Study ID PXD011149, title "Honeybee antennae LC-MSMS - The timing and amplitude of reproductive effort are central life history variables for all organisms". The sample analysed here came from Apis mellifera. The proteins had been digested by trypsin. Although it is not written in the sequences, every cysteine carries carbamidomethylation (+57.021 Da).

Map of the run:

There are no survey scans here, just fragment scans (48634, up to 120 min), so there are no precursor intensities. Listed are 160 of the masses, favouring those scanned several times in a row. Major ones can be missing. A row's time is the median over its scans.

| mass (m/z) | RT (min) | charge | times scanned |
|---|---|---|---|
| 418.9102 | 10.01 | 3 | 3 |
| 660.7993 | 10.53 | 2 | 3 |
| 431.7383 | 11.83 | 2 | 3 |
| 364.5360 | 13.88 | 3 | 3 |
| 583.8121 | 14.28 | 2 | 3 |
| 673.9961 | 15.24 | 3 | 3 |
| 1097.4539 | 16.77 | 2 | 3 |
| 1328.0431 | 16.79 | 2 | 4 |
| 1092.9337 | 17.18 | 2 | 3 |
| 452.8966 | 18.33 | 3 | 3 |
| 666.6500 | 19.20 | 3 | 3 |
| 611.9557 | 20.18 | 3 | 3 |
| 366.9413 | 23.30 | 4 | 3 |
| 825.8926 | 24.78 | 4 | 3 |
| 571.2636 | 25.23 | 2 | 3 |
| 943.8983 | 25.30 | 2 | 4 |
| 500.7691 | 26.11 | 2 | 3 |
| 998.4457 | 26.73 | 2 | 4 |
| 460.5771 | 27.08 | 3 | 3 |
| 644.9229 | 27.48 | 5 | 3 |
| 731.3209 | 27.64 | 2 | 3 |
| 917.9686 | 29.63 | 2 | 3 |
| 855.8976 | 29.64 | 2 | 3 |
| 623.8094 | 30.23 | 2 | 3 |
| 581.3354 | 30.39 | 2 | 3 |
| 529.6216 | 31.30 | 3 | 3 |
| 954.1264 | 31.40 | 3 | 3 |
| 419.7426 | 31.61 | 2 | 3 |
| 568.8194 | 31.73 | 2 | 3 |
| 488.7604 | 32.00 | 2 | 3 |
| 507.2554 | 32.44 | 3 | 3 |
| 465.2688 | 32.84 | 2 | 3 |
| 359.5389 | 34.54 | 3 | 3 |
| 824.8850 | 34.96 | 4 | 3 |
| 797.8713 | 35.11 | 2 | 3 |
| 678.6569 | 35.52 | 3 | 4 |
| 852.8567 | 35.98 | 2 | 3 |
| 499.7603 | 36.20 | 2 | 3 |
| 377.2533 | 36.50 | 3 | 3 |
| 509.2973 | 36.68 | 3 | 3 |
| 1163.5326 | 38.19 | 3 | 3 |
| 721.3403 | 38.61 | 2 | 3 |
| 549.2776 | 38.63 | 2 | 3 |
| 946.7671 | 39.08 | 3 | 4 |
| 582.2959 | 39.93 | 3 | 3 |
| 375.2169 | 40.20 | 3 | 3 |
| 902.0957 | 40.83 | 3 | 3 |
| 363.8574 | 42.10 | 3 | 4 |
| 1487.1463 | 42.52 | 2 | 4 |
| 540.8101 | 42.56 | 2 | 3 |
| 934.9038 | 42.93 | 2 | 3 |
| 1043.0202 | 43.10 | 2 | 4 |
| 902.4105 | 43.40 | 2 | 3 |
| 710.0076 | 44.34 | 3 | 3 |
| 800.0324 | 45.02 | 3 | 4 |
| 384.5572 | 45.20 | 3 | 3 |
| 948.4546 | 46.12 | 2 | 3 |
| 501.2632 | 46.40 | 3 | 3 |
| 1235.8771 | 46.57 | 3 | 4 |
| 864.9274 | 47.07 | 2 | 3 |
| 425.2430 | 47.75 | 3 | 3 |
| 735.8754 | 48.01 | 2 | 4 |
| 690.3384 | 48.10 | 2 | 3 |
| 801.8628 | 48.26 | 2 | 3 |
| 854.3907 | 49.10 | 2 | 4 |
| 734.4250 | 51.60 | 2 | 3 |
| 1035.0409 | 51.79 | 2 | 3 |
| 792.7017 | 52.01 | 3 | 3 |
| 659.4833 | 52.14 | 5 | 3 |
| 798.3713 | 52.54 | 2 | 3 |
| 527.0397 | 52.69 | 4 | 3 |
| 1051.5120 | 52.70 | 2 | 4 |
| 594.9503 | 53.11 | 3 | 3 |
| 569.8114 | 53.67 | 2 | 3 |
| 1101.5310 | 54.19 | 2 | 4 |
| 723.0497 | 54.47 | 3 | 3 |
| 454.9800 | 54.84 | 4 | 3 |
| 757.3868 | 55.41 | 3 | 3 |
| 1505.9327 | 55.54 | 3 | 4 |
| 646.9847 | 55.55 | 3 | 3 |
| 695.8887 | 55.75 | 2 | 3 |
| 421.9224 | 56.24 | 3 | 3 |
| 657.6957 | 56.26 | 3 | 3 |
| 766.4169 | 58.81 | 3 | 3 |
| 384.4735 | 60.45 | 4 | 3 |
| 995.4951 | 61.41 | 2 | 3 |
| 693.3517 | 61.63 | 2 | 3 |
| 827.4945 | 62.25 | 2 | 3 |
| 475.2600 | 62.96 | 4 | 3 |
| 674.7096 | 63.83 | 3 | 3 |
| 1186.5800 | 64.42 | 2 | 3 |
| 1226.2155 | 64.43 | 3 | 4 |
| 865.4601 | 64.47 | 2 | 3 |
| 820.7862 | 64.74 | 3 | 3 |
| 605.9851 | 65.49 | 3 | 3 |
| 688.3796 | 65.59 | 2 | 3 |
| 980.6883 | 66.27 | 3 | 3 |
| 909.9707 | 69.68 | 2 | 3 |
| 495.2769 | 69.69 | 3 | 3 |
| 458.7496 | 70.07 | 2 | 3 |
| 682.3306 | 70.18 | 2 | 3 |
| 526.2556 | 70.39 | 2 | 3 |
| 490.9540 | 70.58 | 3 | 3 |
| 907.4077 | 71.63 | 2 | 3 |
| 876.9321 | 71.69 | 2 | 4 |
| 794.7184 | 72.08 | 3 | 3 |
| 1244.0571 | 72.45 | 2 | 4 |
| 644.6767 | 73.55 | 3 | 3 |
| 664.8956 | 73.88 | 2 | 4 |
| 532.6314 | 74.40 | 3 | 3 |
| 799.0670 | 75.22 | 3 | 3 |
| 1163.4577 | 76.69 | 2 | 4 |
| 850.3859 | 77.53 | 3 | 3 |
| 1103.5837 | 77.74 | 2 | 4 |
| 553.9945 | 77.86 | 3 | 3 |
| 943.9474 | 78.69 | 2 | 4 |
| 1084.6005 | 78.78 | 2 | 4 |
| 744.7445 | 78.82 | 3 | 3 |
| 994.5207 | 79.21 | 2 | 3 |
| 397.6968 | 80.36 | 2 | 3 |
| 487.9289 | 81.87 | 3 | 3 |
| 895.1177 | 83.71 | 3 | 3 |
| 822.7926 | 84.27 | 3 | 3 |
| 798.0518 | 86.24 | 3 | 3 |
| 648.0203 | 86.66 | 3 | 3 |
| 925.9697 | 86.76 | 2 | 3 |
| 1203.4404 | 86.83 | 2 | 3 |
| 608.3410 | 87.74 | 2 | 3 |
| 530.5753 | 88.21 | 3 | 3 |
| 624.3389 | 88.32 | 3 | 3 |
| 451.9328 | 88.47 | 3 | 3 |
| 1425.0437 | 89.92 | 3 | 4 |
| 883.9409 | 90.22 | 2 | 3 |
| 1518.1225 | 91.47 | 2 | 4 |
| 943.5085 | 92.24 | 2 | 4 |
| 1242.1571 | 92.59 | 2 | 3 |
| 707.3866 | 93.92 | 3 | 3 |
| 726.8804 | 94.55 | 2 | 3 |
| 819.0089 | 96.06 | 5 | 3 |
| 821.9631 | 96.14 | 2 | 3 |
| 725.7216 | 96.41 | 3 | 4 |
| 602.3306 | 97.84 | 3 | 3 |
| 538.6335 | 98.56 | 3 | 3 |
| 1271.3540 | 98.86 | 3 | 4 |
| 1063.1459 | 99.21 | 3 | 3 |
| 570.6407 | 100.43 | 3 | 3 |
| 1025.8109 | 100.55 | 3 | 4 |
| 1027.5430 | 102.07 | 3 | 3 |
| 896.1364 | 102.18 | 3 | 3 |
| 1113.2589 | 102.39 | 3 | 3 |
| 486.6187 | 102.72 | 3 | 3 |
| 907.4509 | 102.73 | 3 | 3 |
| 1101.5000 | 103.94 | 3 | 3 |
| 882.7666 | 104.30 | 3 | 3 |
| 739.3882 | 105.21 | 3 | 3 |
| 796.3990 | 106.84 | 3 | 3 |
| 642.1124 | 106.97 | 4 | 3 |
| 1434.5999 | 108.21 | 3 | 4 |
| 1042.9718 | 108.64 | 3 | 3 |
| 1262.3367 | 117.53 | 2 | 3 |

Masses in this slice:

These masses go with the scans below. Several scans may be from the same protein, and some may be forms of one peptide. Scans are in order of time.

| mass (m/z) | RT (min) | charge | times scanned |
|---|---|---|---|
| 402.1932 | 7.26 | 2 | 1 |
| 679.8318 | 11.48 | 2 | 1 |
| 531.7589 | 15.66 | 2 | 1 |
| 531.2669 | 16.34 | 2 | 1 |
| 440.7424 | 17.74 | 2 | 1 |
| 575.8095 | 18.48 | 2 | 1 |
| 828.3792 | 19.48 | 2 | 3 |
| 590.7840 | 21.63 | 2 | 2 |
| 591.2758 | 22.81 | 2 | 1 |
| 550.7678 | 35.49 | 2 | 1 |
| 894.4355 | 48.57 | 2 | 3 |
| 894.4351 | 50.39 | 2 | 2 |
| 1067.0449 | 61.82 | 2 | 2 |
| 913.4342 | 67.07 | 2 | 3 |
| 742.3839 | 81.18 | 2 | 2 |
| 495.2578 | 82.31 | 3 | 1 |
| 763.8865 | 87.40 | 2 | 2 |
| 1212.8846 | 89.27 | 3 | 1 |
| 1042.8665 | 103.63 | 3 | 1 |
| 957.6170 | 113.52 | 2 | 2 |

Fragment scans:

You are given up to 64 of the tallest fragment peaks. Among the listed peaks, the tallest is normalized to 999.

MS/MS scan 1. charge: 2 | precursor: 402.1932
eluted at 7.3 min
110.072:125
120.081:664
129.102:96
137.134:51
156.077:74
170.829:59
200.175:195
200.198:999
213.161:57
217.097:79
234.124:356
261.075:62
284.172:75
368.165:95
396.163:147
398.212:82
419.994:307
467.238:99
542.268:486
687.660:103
Fragment ions: 110.072 imm H, 120.081 imm F, 129.102 y1-18, 234.124 a2, 284.172 y2, 398.212 y4, 467.238 y5-18, 542.268 y6
Best match: NFGSGGHK
Conf.: 0.90
Source protein: Voltage-dependent anion-selective channel (551325, A0A7M7TFT7)

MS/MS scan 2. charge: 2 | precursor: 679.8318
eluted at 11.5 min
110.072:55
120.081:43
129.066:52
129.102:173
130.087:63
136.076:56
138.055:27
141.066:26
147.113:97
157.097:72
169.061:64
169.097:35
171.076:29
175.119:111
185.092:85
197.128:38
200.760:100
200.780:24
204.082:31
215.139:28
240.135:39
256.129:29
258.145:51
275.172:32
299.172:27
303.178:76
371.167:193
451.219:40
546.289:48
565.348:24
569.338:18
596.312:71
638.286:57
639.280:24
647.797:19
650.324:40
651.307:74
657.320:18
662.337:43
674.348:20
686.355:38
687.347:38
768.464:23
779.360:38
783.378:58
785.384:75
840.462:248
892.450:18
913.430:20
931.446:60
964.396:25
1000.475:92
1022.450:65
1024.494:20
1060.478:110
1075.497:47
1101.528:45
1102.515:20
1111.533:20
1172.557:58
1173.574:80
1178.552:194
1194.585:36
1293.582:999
Fragment ions: 129.102 y1-18, 130.087 y1-17, 147.113 y1, 169.061 b2-17, 299.172 b3, 546.289 y5, 657.320 y6-17, 674.348 y6, 785.384 y7-17, 913.430 y8-18, 931.446 y8, 1060.478 y9, 1173.574 y10
Best match: GQIEEQQGNLDK
Conf.: 0.90
Source protein: Pre-mRNA-processing factor 6 (551493, A0A7M7R9Y4)

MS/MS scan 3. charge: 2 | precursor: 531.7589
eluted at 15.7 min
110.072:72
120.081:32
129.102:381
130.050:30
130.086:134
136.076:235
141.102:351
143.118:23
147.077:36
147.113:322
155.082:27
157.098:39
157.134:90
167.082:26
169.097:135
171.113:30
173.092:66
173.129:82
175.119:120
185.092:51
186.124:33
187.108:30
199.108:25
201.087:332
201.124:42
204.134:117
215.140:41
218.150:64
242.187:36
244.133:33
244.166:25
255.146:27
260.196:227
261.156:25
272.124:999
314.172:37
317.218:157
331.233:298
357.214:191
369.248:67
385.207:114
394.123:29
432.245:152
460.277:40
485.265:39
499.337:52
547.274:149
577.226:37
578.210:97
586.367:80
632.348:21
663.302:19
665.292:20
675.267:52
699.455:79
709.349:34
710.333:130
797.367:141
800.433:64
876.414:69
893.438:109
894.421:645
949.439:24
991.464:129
Fragment ions: 129.102 y1-18, 130.086 y1-17, 136.076 imm Y, 141.102 a2, 147.113 y1, 169.097 b2, 186.124 y2-18, 187.108 y2-17, 204.134 y2, 317.218 y3, 394.123 internal YN[+0.9840]D, 432.245 y4, 547.274 y5, 578.210 internal PSYN[+0.9840]D, 710.333 y6, 797.367 y7, 876.414 y8-18, 894.421 y8, 991.464 y9
Best match: APPSYN[+0.9840]DLGK
Conf.: 0.99
Source protein: Voltage-dependent anion-selective channel (551325, A0A7M7TFT7)

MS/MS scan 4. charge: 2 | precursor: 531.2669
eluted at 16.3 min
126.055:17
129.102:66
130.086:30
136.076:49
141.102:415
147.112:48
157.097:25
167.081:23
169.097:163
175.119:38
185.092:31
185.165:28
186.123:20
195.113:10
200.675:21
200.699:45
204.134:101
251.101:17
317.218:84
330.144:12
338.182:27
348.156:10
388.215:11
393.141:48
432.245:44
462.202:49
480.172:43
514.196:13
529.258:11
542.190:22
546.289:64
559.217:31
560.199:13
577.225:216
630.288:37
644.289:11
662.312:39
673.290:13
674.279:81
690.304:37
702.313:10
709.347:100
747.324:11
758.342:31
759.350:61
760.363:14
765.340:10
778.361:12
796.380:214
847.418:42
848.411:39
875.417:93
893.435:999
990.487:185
Against scan 3, this peptide measures about 0.98 Da lighter. Shared peaks include scan 3's b2, y1, y2, y3 and y4. Moved by the same mass: scan 3's y5 to 546.289, y6 to 709.347, y7 to 796.380, y8 to 893.435, y9 to 990.487.
Fragment ions: 129.102 y1-18, 130.086 y1-17, 136.076 imm Y, 141.102 a2, 147.112 y1, 157.097 internal PS-28, 167.081 internal PS-18, 169.097 b2, 185.092 internal PS, 186.123 y2-18, 195.113 internal PP, 204.134 y2, 251.101 internal SY, 317.218 y3, 330.144 internal PSY-18, 348.156 internal PSY, 393.141 internal YND, 432.245 y4, 480.172 internal SYND, 529.258 y5-17, 546.289 y5, 577.225 internal PSYND, 630.288 b6, 674.279 internal PPSYND, 690.304 internal PSYNDL, 709.347 y6, 796.380 y7, 875.417 y8-18, 893.435 y8, 990.487 y9
Best match: APPSYNDLGK
Conf.: 0.99
Source protein: Voltage-dependent anion-selective channel (551325, A0A7M7TFT7)

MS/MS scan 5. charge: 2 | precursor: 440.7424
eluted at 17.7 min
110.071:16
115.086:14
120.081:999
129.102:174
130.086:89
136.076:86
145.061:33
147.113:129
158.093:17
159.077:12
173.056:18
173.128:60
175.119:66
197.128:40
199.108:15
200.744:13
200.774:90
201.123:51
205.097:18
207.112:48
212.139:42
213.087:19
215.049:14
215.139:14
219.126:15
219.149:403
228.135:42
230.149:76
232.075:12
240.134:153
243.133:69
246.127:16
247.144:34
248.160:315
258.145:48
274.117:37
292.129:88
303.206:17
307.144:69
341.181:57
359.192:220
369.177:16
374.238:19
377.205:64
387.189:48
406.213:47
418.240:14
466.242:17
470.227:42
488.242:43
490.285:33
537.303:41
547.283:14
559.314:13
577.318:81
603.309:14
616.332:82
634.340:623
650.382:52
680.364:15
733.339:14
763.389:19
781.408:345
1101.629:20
Fragment ions: 120.081 imm F, 129.102 y1-18, 130.086 y1-17, 145.061 internal GS, 147.113 y1, 173.128 internal SL-28, 201.123 internal SL, 205.097 internal FG, 215.139 internal LE-28, 219.149 a2, 230.149 y2-18, 240.134 internal GSL-18, 243.133 internal LE, 247.144 b2, 248.160 y2, 258.145 internal GSL, 274.117 internal FGS-18, 292.129 internal FGS, 359.192 y3-18, 377.205 y3, 387.189 internal GSLE, 490.285 y4, 559.314 y5-18, 577.318 y5, 616.332 y6-18, 634.340 y6, 781.408 y7
Best match: VFGSLETK
Conf.: 0.99
Source protein: Voltage-dependent anion-selective channel (551325, A0A7M7TFT7)

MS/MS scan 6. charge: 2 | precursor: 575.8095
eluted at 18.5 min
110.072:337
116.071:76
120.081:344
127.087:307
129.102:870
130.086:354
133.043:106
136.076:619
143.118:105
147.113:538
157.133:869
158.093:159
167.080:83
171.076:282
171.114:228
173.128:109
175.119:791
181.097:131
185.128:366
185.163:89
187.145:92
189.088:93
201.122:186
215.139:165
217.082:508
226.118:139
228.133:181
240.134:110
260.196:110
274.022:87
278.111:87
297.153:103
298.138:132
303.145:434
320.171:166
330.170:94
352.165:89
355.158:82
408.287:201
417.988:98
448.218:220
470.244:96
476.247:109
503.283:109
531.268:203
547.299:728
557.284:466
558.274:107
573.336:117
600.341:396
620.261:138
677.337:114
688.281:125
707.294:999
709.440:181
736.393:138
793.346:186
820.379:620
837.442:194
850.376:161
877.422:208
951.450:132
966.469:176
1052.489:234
Fragment ions: 129.102 y1-18, 130.086 y1-17, 136.076 imm Y, 147.113 y1, 157.133 a2, 185.128 b2, 260.196 y2, 573.336 y5, 736.393 y6, 820.379 b7, 837.442 y7
Best match: ALETYNQAIK
Conf.: 0.99
Source protein: Pre-mRNA-processing factor 6 (551493, A0A7M7R9Y4)

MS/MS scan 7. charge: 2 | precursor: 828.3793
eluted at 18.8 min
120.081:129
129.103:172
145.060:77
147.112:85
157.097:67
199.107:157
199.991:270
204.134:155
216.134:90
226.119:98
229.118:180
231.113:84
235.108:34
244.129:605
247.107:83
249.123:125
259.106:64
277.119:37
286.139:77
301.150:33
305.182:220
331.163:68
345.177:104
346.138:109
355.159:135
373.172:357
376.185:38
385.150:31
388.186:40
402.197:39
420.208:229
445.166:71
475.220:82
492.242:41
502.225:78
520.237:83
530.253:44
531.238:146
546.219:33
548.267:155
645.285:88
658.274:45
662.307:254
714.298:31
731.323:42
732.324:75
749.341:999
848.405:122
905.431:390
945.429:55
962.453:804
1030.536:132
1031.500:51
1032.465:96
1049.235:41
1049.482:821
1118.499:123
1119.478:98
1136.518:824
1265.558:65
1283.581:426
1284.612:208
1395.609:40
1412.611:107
Fragment ions: 120.081 imm F, 129.103 y1-18, 145.060 b2, 147.112 y1, 157.097 internal GV, 204.134 y2, 216.134 a3, 226.119 b3-18, 229.118 internal VE, 235.108 internal FS, 244.129 b3, 249.123 internal EF-28, 259.106 internal EF-18, 277.119 internal EF, 286.139 internal GVE, 301.150 internal VSN, 305.182 y3, 345.177 a4, 355.159 b4-18, 373.172 b4, 376.185 internal VEF, 402.197 y4-18, 420.208 y4, 445.166 internal SNQD, 492.242 a5, 502.225 b5-18, 520.237 b5, 530.253 y5-18, 531.238 y5-17, 548.267 y5, 645.285 y6-17, 662.307 y6, 731.323 y7-18, 732.324 y7-17, 749.341 y7, 848.405 y8, 905.431 y9, 945.429 y10-17, 962.453 y10, 1032.465 y11-17, 1049.482 y11, 1118.499 y12-18, 1119.478 y12-17, 1136.518 y12, 1265.558 y13-18, 1283.581 y13, 1395.609 y14-17, 1412.611 y14
Best match: SGVEFSSGGVSNQDTGK
Conf.: 0.99
Source protein: Voltage-dependent anion-selective channel (551325, A0A7M7TFT7)

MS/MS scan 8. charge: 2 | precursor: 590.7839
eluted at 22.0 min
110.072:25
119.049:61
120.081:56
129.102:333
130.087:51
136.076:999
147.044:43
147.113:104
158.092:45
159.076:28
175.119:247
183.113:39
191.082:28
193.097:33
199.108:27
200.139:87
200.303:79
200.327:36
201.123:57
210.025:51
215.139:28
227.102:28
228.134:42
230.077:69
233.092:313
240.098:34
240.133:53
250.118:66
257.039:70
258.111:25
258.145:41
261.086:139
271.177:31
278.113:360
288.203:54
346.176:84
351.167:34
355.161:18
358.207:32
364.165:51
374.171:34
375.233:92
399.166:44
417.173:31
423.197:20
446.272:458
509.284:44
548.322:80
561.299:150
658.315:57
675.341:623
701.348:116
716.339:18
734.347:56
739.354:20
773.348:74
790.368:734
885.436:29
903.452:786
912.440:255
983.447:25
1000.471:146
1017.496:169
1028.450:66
Fragment ions: 136.076 imm Y, 158.092 y1-17, 159.076 internal AS, 175.119 y1, 183.113 internal SI-18, 200.139 internal NL-28, 201.123 internal SI, 228.134 internal NL, 230.077 internal DN, 250.118 a2, 261.086 b2-17, 271.177 y2-17, 278.113 b2, 288.203 y2, 358.207 y3-17, 374.171 b3-17, 375.233 y3, 446.272 y4, 561.299 y5, 658.315 y6-17, 675.341 y6, 773.348 y7-17, 790.368 y7, 885.436 y8-18, 903.452 y8, 1000.471 y9-17, 1017.496 y9
Best match: YNLDNDASIR
Conf.: 0.99
Source protein: Voltage-dependent anion-selective channel (551325, A0A7M7TFT7)

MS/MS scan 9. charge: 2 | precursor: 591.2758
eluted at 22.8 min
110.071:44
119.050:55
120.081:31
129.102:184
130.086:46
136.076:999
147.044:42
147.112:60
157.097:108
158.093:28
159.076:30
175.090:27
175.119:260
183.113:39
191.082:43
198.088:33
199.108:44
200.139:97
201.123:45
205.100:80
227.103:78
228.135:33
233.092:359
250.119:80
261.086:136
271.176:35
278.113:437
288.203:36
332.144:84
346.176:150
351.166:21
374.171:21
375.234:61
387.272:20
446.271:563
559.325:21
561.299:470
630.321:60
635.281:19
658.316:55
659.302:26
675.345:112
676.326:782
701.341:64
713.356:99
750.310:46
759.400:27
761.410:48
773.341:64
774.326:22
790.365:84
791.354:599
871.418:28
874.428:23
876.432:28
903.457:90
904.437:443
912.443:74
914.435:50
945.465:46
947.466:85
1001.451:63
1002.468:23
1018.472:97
Relative to scan 8, this peptide measures about 0.98 Da heavier. Shared peaks include scan 8's b2, y1, y2, y3, y4 and y5. Shifted by that mass: that scan's y6 to 676.326, y7 to 791.354, y8 to 904.437, y9 to 1018.472.
Fragment ions: 136.076 imm Y, 158.093 y1-17, 159.076 internal AS, 175.119 y1, 183.113 internal SI-18, 200.139 internal NL-28, 201.123 internal SI, 228.135 internal NL, 250.119 a2, 261.086 b2-17, 271.176 y2-17, 278.113 b2, 288.203 y2, 374.171 b3-17, 375.234 y3, 446.271 y4, 561.299 y5, 658.316 y6-18, 659.302 y6-17, 676.326 y6, 773.341 y7-18, 774.326 y7-17, 791.354 y7, 904.437 y8, 1001.451 y9-17, 1018.472 y9
Best match: YNLDN[+0.9840]DASIR
Conf.: 0.99
Source protein: Voltage-dependent anion-selective channel (551325, A0A7M7TFT7)

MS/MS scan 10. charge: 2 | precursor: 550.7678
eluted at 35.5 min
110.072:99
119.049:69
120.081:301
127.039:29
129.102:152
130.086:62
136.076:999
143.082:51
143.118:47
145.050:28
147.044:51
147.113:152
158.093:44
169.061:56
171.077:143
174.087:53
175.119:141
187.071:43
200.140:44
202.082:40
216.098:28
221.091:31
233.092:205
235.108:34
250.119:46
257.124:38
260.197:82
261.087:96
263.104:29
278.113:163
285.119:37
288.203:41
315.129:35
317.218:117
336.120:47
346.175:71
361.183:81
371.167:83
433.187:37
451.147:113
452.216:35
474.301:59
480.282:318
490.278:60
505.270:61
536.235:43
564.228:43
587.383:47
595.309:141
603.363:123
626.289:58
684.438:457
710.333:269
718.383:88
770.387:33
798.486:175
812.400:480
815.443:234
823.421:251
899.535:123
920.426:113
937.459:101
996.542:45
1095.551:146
Fragment ions: 129.102 y1-18, 130.086 y1-17, 136.076 imm Y, 147.113 y1, 250.119 a2, 260.197 y2, 261.087 b2-17, 278.113 b2, 317.218 y3, 336.120 internal DYG, 451.147 internal DDYG, 480.282 y4, 595.309 y5, 710.333 y6, 823.421 y7, 937.459 y8
Best match: YNIDDYGLK
Conf.: 0.99
Source protein: Voltage-dependent anion-selective channel (551325, A0A7M7TFT7)

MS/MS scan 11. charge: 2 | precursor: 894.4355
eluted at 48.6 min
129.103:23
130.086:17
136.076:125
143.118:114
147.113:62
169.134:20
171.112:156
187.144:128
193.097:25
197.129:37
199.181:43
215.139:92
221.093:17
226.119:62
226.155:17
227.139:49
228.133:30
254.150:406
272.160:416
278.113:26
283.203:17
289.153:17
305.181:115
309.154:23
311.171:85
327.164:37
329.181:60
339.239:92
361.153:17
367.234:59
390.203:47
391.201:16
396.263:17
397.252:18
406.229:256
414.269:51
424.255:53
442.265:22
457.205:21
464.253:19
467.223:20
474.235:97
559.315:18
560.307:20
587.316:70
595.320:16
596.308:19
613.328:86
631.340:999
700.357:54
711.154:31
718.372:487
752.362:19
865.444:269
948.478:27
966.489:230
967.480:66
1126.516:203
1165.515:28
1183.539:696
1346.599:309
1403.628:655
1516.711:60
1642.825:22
Fragment ions: 129.103 y1-18, 130.086 y1-17, 136.076 imm Y, 143.118 a2, 147.113 y1, 171.112 b2, 187.144 internal LT-28, 193.097 internal GY-28, 197.129 internal LT-18, 215.139 internal LT, 221.093 internal GY, 226.119 internal PQ, 254.150 b3-18, 272.160 b3, 278.113 internal GYG, 305.181 y3, 309.154 internal PQT-18, 327.164 internal PQT, 367.234 b4-18, 406.229 y4, 414.269 a5, 424.255 b5-18, 442.265 b5, 587.316 b6-18, 613.328 y6-18, 631.340 y6, 700.357 y7-18, 718.372 y7, 865.444 y8, 948.478 y9-18, 966.489 y9, 1126.516 y10, 1183.539 y11, 1346.599 y12, 1403.628 y13, 1516.711 y14
Best match: GLTLGYGCTFSPQTGTK
Conf.: 0.99
Source protein: Voltage-dependent anion-selective channel (551325, A0A7M7TFT7)

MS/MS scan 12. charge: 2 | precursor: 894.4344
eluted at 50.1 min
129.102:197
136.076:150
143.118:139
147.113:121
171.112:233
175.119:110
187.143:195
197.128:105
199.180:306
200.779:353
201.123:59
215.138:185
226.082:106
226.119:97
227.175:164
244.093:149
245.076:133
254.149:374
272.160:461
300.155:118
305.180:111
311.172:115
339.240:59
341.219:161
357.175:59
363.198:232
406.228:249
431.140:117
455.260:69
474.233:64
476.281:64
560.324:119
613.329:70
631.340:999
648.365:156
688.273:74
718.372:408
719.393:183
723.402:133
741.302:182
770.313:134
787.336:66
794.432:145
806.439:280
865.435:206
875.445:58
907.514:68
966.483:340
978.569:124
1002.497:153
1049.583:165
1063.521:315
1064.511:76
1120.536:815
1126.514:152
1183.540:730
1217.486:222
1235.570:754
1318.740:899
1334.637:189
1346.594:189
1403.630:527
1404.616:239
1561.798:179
Same precursor as scan 11. Recurring here: that scan's y6, y7, y8, y9, y10, y11, y12 and y13.
Fragment ions: 129.102 y1-18, 136.076 imm Y, 143.118 a2, 147.113 y1, 171.112 b2, 254.149 b3-18, 272.160 b3, 305.180 y3, 406.228 y4, 613.329 y6-18, 631.340 y6, 718.372 y7, 865.435 y8, 966.483 y9, 1126.514 y10, 1183.540 y11, 1346.594 y12, 1403.630 y13
Best match: GLTLGYGCTFSPQTGTK
Conf.: 0.99
Source protein: Voltage-dependent anion-selective channel (551325, A0A7M7TFT7)

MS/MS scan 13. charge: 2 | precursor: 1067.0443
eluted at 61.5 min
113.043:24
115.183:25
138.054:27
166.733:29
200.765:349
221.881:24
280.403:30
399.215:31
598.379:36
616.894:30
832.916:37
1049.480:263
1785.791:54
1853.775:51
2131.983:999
Fragment ions: 1049.480 y8
Best match: [-17.0265]-QLDLLLEYIEMKEEVER
Conf.: 0.40
Source protein: Uncharacterized protein LOC410416 (LOC410416, A0A7M7MT35), if the peptide is right

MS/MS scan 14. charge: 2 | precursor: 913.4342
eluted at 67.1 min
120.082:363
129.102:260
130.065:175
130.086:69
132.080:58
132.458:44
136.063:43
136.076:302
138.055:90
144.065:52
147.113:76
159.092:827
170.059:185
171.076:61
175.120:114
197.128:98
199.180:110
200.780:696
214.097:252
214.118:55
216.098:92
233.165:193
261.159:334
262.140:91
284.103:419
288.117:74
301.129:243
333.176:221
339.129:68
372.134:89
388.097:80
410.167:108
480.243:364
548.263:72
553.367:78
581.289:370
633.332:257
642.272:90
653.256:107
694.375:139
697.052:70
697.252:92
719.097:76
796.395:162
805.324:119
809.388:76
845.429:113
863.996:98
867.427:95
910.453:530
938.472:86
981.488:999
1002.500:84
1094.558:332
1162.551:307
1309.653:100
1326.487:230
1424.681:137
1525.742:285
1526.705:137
Fragment ions: 120.082 imm F, 129.102 y1-18, 130.086 y1-17, 147.113 y1, 159.092 imm W, 216.098 internal NT, 262.140 y2, 284.103 b2-17, 288.117 internal ATD, 301.129 b2, 333.176 y3, 480.243 y4, 581.289 y5, 694.375 y6, 809.388 y7, 910.453 y8, 981.488 y9, 1094.558 y10, 1309.653 y12, 1424.681 y13, 1525.742 y14
Best match: WNTDNTLATDITFADK
Conf.: 0.99
Source protein: Voltage-dependent anion-selective channel (551325, A0A7M7TFT7)

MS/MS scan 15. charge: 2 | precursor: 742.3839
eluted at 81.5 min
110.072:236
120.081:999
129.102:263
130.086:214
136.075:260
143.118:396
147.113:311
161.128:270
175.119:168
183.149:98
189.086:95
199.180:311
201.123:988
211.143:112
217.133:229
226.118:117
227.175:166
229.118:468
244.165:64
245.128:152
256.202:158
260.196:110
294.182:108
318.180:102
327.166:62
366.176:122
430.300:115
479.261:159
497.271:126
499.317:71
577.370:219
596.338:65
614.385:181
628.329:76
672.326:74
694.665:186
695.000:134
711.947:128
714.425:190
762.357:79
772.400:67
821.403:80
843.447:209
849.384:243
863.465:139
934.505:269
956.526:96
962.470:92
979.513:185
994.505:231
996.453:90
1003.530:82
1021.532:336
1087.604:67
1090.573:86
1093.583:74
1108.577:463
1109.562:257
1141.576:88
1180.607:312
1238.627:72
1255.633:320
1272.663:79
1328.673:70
Fragment ions: 110.072 imm H, 120.081 imm F, 129.102 y1-18, 130.086 y1-17, 136.075 imm Y, 147.113 y1, 199.180 internal LI-28, 201.123 a2, 227.175 internal LI, 229.118 b2, 260.196 y2, 318.180 internal FGL, 430.300 y4, 577.370 y5, 628.329 y11^2, 714.425 y6, 934.505 y8, 1003.530 y9-18, 1021.532 y9, 1090.573 y10-18, 1108.577 y10, 1238.627 y11-17, 1255.633 y11
Best match: DLFSSGYHFGLIK
Conf.: 0.99
Source protein: Voltage-dependent anion-selective channel (551325, A0A7M7TFT7)

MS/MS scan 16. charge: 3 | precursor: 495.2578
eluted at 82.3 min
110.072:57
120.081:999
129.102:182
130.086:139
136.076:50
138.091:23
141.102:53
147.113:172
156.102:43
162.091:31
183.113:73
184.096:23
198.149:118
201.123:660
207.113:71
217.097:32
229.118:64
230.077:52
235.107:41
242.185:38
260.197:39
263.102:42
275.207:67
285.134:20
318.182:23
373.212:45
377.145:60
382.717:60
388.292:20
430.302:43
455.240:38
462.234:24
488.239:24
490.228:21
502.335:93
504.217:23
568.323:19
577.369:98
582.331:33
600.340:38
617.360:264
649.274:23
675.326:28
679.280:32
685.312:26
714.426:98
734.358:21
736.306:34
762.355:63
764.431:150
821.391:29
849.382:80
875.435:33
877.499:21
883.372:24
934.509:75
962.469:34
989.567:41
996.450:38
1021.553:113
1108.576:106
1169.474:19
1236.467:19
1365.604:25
The same neutral mass as scan 15, at another charge. Shared peaks include that scan's y1, y2, y4, y5, y6, y8, y9 and y10.
Fragment ions: 110.072 imm H, 120.081 imm F, 129.102 y1-18, 130.086 y1-17, 136.076 imm Y, 147.113 y1, 201.123 a2, 207.113 internal FS-28, 217.097 internal FS-18, 229.118 b2, 235.107 internal FS, 242.185 y2-18, 260.197 y2, 285.134 internal HF, 318.182 internal FGL, 430.302 y4, 455.240 internal HFGL, 577.369 y5, 714.426 y6, 877.499 y7, 934.509 y8, 1021.553 y9, 1108.576 y10
Best match: DLFSSGYHFGLIK
Conf.: 0.99
Source protein: Voltage-dependent anion-selective channel (551325, A0A7M7TFT7)

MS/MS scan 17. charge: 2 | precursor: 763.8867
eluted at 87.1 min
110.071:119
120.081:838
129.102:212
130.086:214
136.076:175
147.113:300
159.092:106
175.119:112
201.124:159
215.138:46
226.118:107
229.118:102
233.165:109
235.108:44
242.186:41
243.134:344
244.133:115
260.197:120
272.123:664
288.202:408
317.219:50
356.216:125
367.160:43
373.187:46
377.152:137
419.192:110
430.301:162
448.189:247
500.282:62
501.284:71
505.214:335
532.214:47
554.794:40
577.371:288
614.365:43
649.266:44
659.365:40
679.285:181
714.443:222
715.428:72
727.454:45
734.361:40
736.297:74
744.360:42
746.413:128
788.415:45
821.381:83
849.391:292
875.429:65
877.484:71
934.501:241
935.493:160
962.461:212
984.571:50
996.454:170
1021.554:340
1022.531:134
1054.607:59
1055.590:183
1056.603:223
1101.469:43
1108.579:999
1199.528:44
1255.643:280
Against scan 15, the neutral mass is about 43.01 Da heavier. Recurring here: that scan's y1, y2, y4, y5, y9, y10 and y11. Shifted by that mass: that scan's b2 to 272.123.
Fragment ions: 110.071 imm H, 120.081 imm F, 129.102 y1-18, 130.086 y1-17, 136.076 imm Y, 147.113 y1, 235.108 internal FS, 242.186 y2-18, 244.133 a2, 260.197 y2, 272.123 b2, 419.192 b3, 430.301 y4, 554.794 y10^2, 577.371 y5, 877.484 y7, 1021.554 y9, 1108.579 y10, 1255.643 y11
Best match: [+43.0058]-DLFSSGYHFGLIK
Conf.: 0.80
Source protein: Voltage-dependent anion-selective channel (551325, A0A7M7TFT7), if the peptide is right

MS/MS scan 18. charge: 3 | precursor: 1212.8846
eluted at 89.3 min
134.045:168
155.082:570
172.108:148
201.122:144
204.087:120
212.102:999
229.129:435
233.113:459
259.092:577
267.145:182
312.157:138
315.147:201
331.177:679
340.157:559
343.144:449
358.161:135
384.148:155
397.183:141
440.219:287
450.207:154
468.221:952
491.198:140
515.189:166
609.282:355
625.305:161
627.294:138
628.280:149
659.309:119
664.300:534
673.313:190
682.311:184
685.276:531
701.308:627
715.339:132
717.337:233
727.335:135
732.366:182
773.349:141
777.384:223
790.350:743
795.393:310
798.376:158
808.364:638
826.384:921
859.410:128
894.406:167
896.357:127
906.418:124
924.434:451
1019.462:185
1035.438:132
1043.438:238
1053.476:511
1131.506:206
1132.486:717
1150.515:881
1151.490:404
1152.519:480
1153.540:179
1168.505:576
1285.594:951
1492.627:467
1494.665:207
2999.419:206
Fragment ions: no assignments
Best match: no peptide assigned

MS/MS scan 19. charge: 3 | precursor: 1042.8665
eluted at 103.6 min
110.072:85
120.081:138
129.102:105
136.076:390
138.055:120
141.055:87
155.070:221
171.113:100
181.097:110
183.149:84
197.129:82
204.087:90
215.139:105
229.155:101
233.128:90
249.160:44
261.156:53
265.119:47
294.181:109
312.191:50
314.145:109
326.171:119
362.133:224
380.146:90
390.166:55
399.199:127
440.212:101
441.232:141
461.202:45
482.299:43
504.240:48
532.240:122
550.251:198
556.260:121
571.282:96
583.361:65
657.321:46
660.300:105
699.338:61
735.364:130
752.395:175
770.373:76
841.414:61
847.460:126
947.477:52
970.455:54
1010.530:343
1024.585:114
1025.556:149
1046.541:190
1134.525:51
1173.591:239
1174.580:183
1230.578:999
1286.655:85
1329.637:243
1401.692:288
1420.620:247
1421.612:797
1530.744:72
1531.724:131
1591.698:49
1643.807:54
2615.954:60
Fragment ions: 120.081 imm F, 129.102 y1-18, 136.076 imm Y, 261.156 y2, 294.181 internal PIT-18, 312.191 internal PIT, 314.145 b3, 326.171 internal PLD, 390.166 internal PYE, 440.212 internal NPLD, 461.202 internal PYEA, 532.240 internal PYEAA, 571.282 y4, 699.338 y5, 735.364 b7-17, 752.395 b7, 770.373 y6, 841.414 y7, 970.455 y8, 1046.541 b10-17, 1230.578 y10, 1329.637 y11
Best match: AQNPLDIPITGISTYNVVPYEAAQYFNK
Conf.: 0.90
Source protein: Cytochrome c oxidase assembly protein COX11, mitochondrial (409420, A0A7M7GVD1)

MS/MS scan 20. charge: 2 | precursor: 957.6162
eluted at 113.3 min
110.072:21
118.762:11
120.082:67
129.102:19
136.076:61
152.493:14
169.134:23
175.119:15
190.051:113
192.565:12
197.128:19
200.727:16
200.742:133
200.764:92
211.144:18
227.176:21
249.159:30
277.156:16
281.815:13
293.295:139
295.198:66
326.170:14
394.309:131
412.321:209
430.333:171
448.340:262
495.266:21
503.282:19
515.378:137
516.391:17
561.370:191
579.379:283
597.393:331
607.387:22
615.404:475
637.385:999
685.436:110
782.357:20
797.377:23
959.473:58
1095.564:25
Fragment ions: no assignments
Best match: not identified

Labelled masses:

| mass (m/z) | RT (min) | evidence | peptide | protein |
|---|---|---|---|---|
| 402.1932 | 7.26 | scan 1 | NFGSGGHK | Voltage-dependent anion-selective channel (A0A7M7TFT7) |
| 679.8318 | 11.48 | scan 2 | GQIEEQQGNLDK | Pre-mRNA-processing factor 6 (A0A7M7R9Y4) |
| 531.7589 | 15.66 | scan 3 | APPSYN[+0.9840]DLGK | Voltage-dependent anion-selective channel (A0A7M7TFT7) |
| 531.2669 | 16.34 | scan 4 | APPSYNDLGK | Voltage-dependent anion-selective channel (A0A7M7TFT7) |
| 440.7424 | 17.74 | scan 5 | VFGSLETK | Voltage-dependent anion-selective channel (A0A7M7TFT7) |
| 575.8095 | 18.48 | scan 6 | ALETYNQAIK | Pre-mRNA-processing factor 6 (A0A7M7R9Y4) |
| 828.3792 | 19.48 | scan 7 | SGVEFSSGGVSNQDTGK | Voltage-dependent anion-selective channel (A0A7M7TFT7) |
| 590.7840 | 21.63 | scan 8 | YNLDNDASIR | Voltage-dependent anion-selective channel (A0A7M7TFT7) |
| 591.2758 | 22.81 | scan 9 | YNLDN[+0.9840]DASIR | Voltage-dependent anion-selective channel (A0A7M7TFT7) |
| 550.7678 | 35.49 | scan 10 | YNIDDYGLK | Voltage-dependent anion-selective channel (A0A7M7TFT7) |
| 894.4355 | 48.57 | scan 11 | GLTLGYGCTFSPQTGTK | Voltage-dependent anion-selective channel (A0A7M7TFT7) |
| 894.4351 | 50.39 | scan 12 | GLTLGYGCTFSPQTGTK | Voltage-dependent anion-selective channel (A0A7M7TFT7) |
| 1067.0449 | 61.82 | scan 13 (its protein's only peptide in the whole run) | [-17.0265]-QLDLLLEYIEMKEEVER (only a guess) | Uncharacterized protein LOC410416 (A0A7M7MT35), if the peptide is right (rests on one peptide) |
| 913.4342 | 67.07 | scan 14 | WNTDNTLATDITFADK | Voltage-dependent anion-selective channel (A0A7M7TFT7) |
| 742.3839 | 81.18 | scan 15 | DLFSSGYHFGLIK | Voltage-dependent anion-selective channel (A0A7M7TFT7) |
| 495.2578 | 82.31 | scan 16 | DLFSSGYHFGLIK | Voltage-dependent anion-selective channel (A0A7M7TFT7) |
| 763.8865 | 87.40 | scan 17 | [+43.0058]-DLFSSGYHFGLIK (uncertain) | Voltage-dependent anion-selective channel (A0A7M7TFT7), if the peptide is right |
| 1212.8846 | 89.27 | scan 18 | no label | - |
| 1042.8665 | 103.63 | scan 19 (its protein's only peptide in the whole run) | AQNPLDIPITGISTYNVVPYEAAQYFNK | Cytochrome c oxidase assembly protein COX11, mitochondrial (A0A7M7GVD1) (rests on one peptide) |
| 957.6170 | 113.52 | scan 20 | no label | - |

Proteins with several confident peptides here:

- Scans 1, 3, 4, 5, 7, 8, 9, 10, 11, 12, 14, 15 and 16: 9 peptides of Voltage-dependent anion-selective channel (551325, A0A7M7TFT7). These scans cover residues 2-11, 15-27, 36-69, 74-89, 93-109, 225-234 and 267-274 of its 283 residues. Scan 17 may belong here too.
- Scans 2 and 6: 2 peptides of Pre-mRNA-processing factor 6 (551493, A0A7M7R9Y4). These scans cover residues 705-726 of its 931 residues.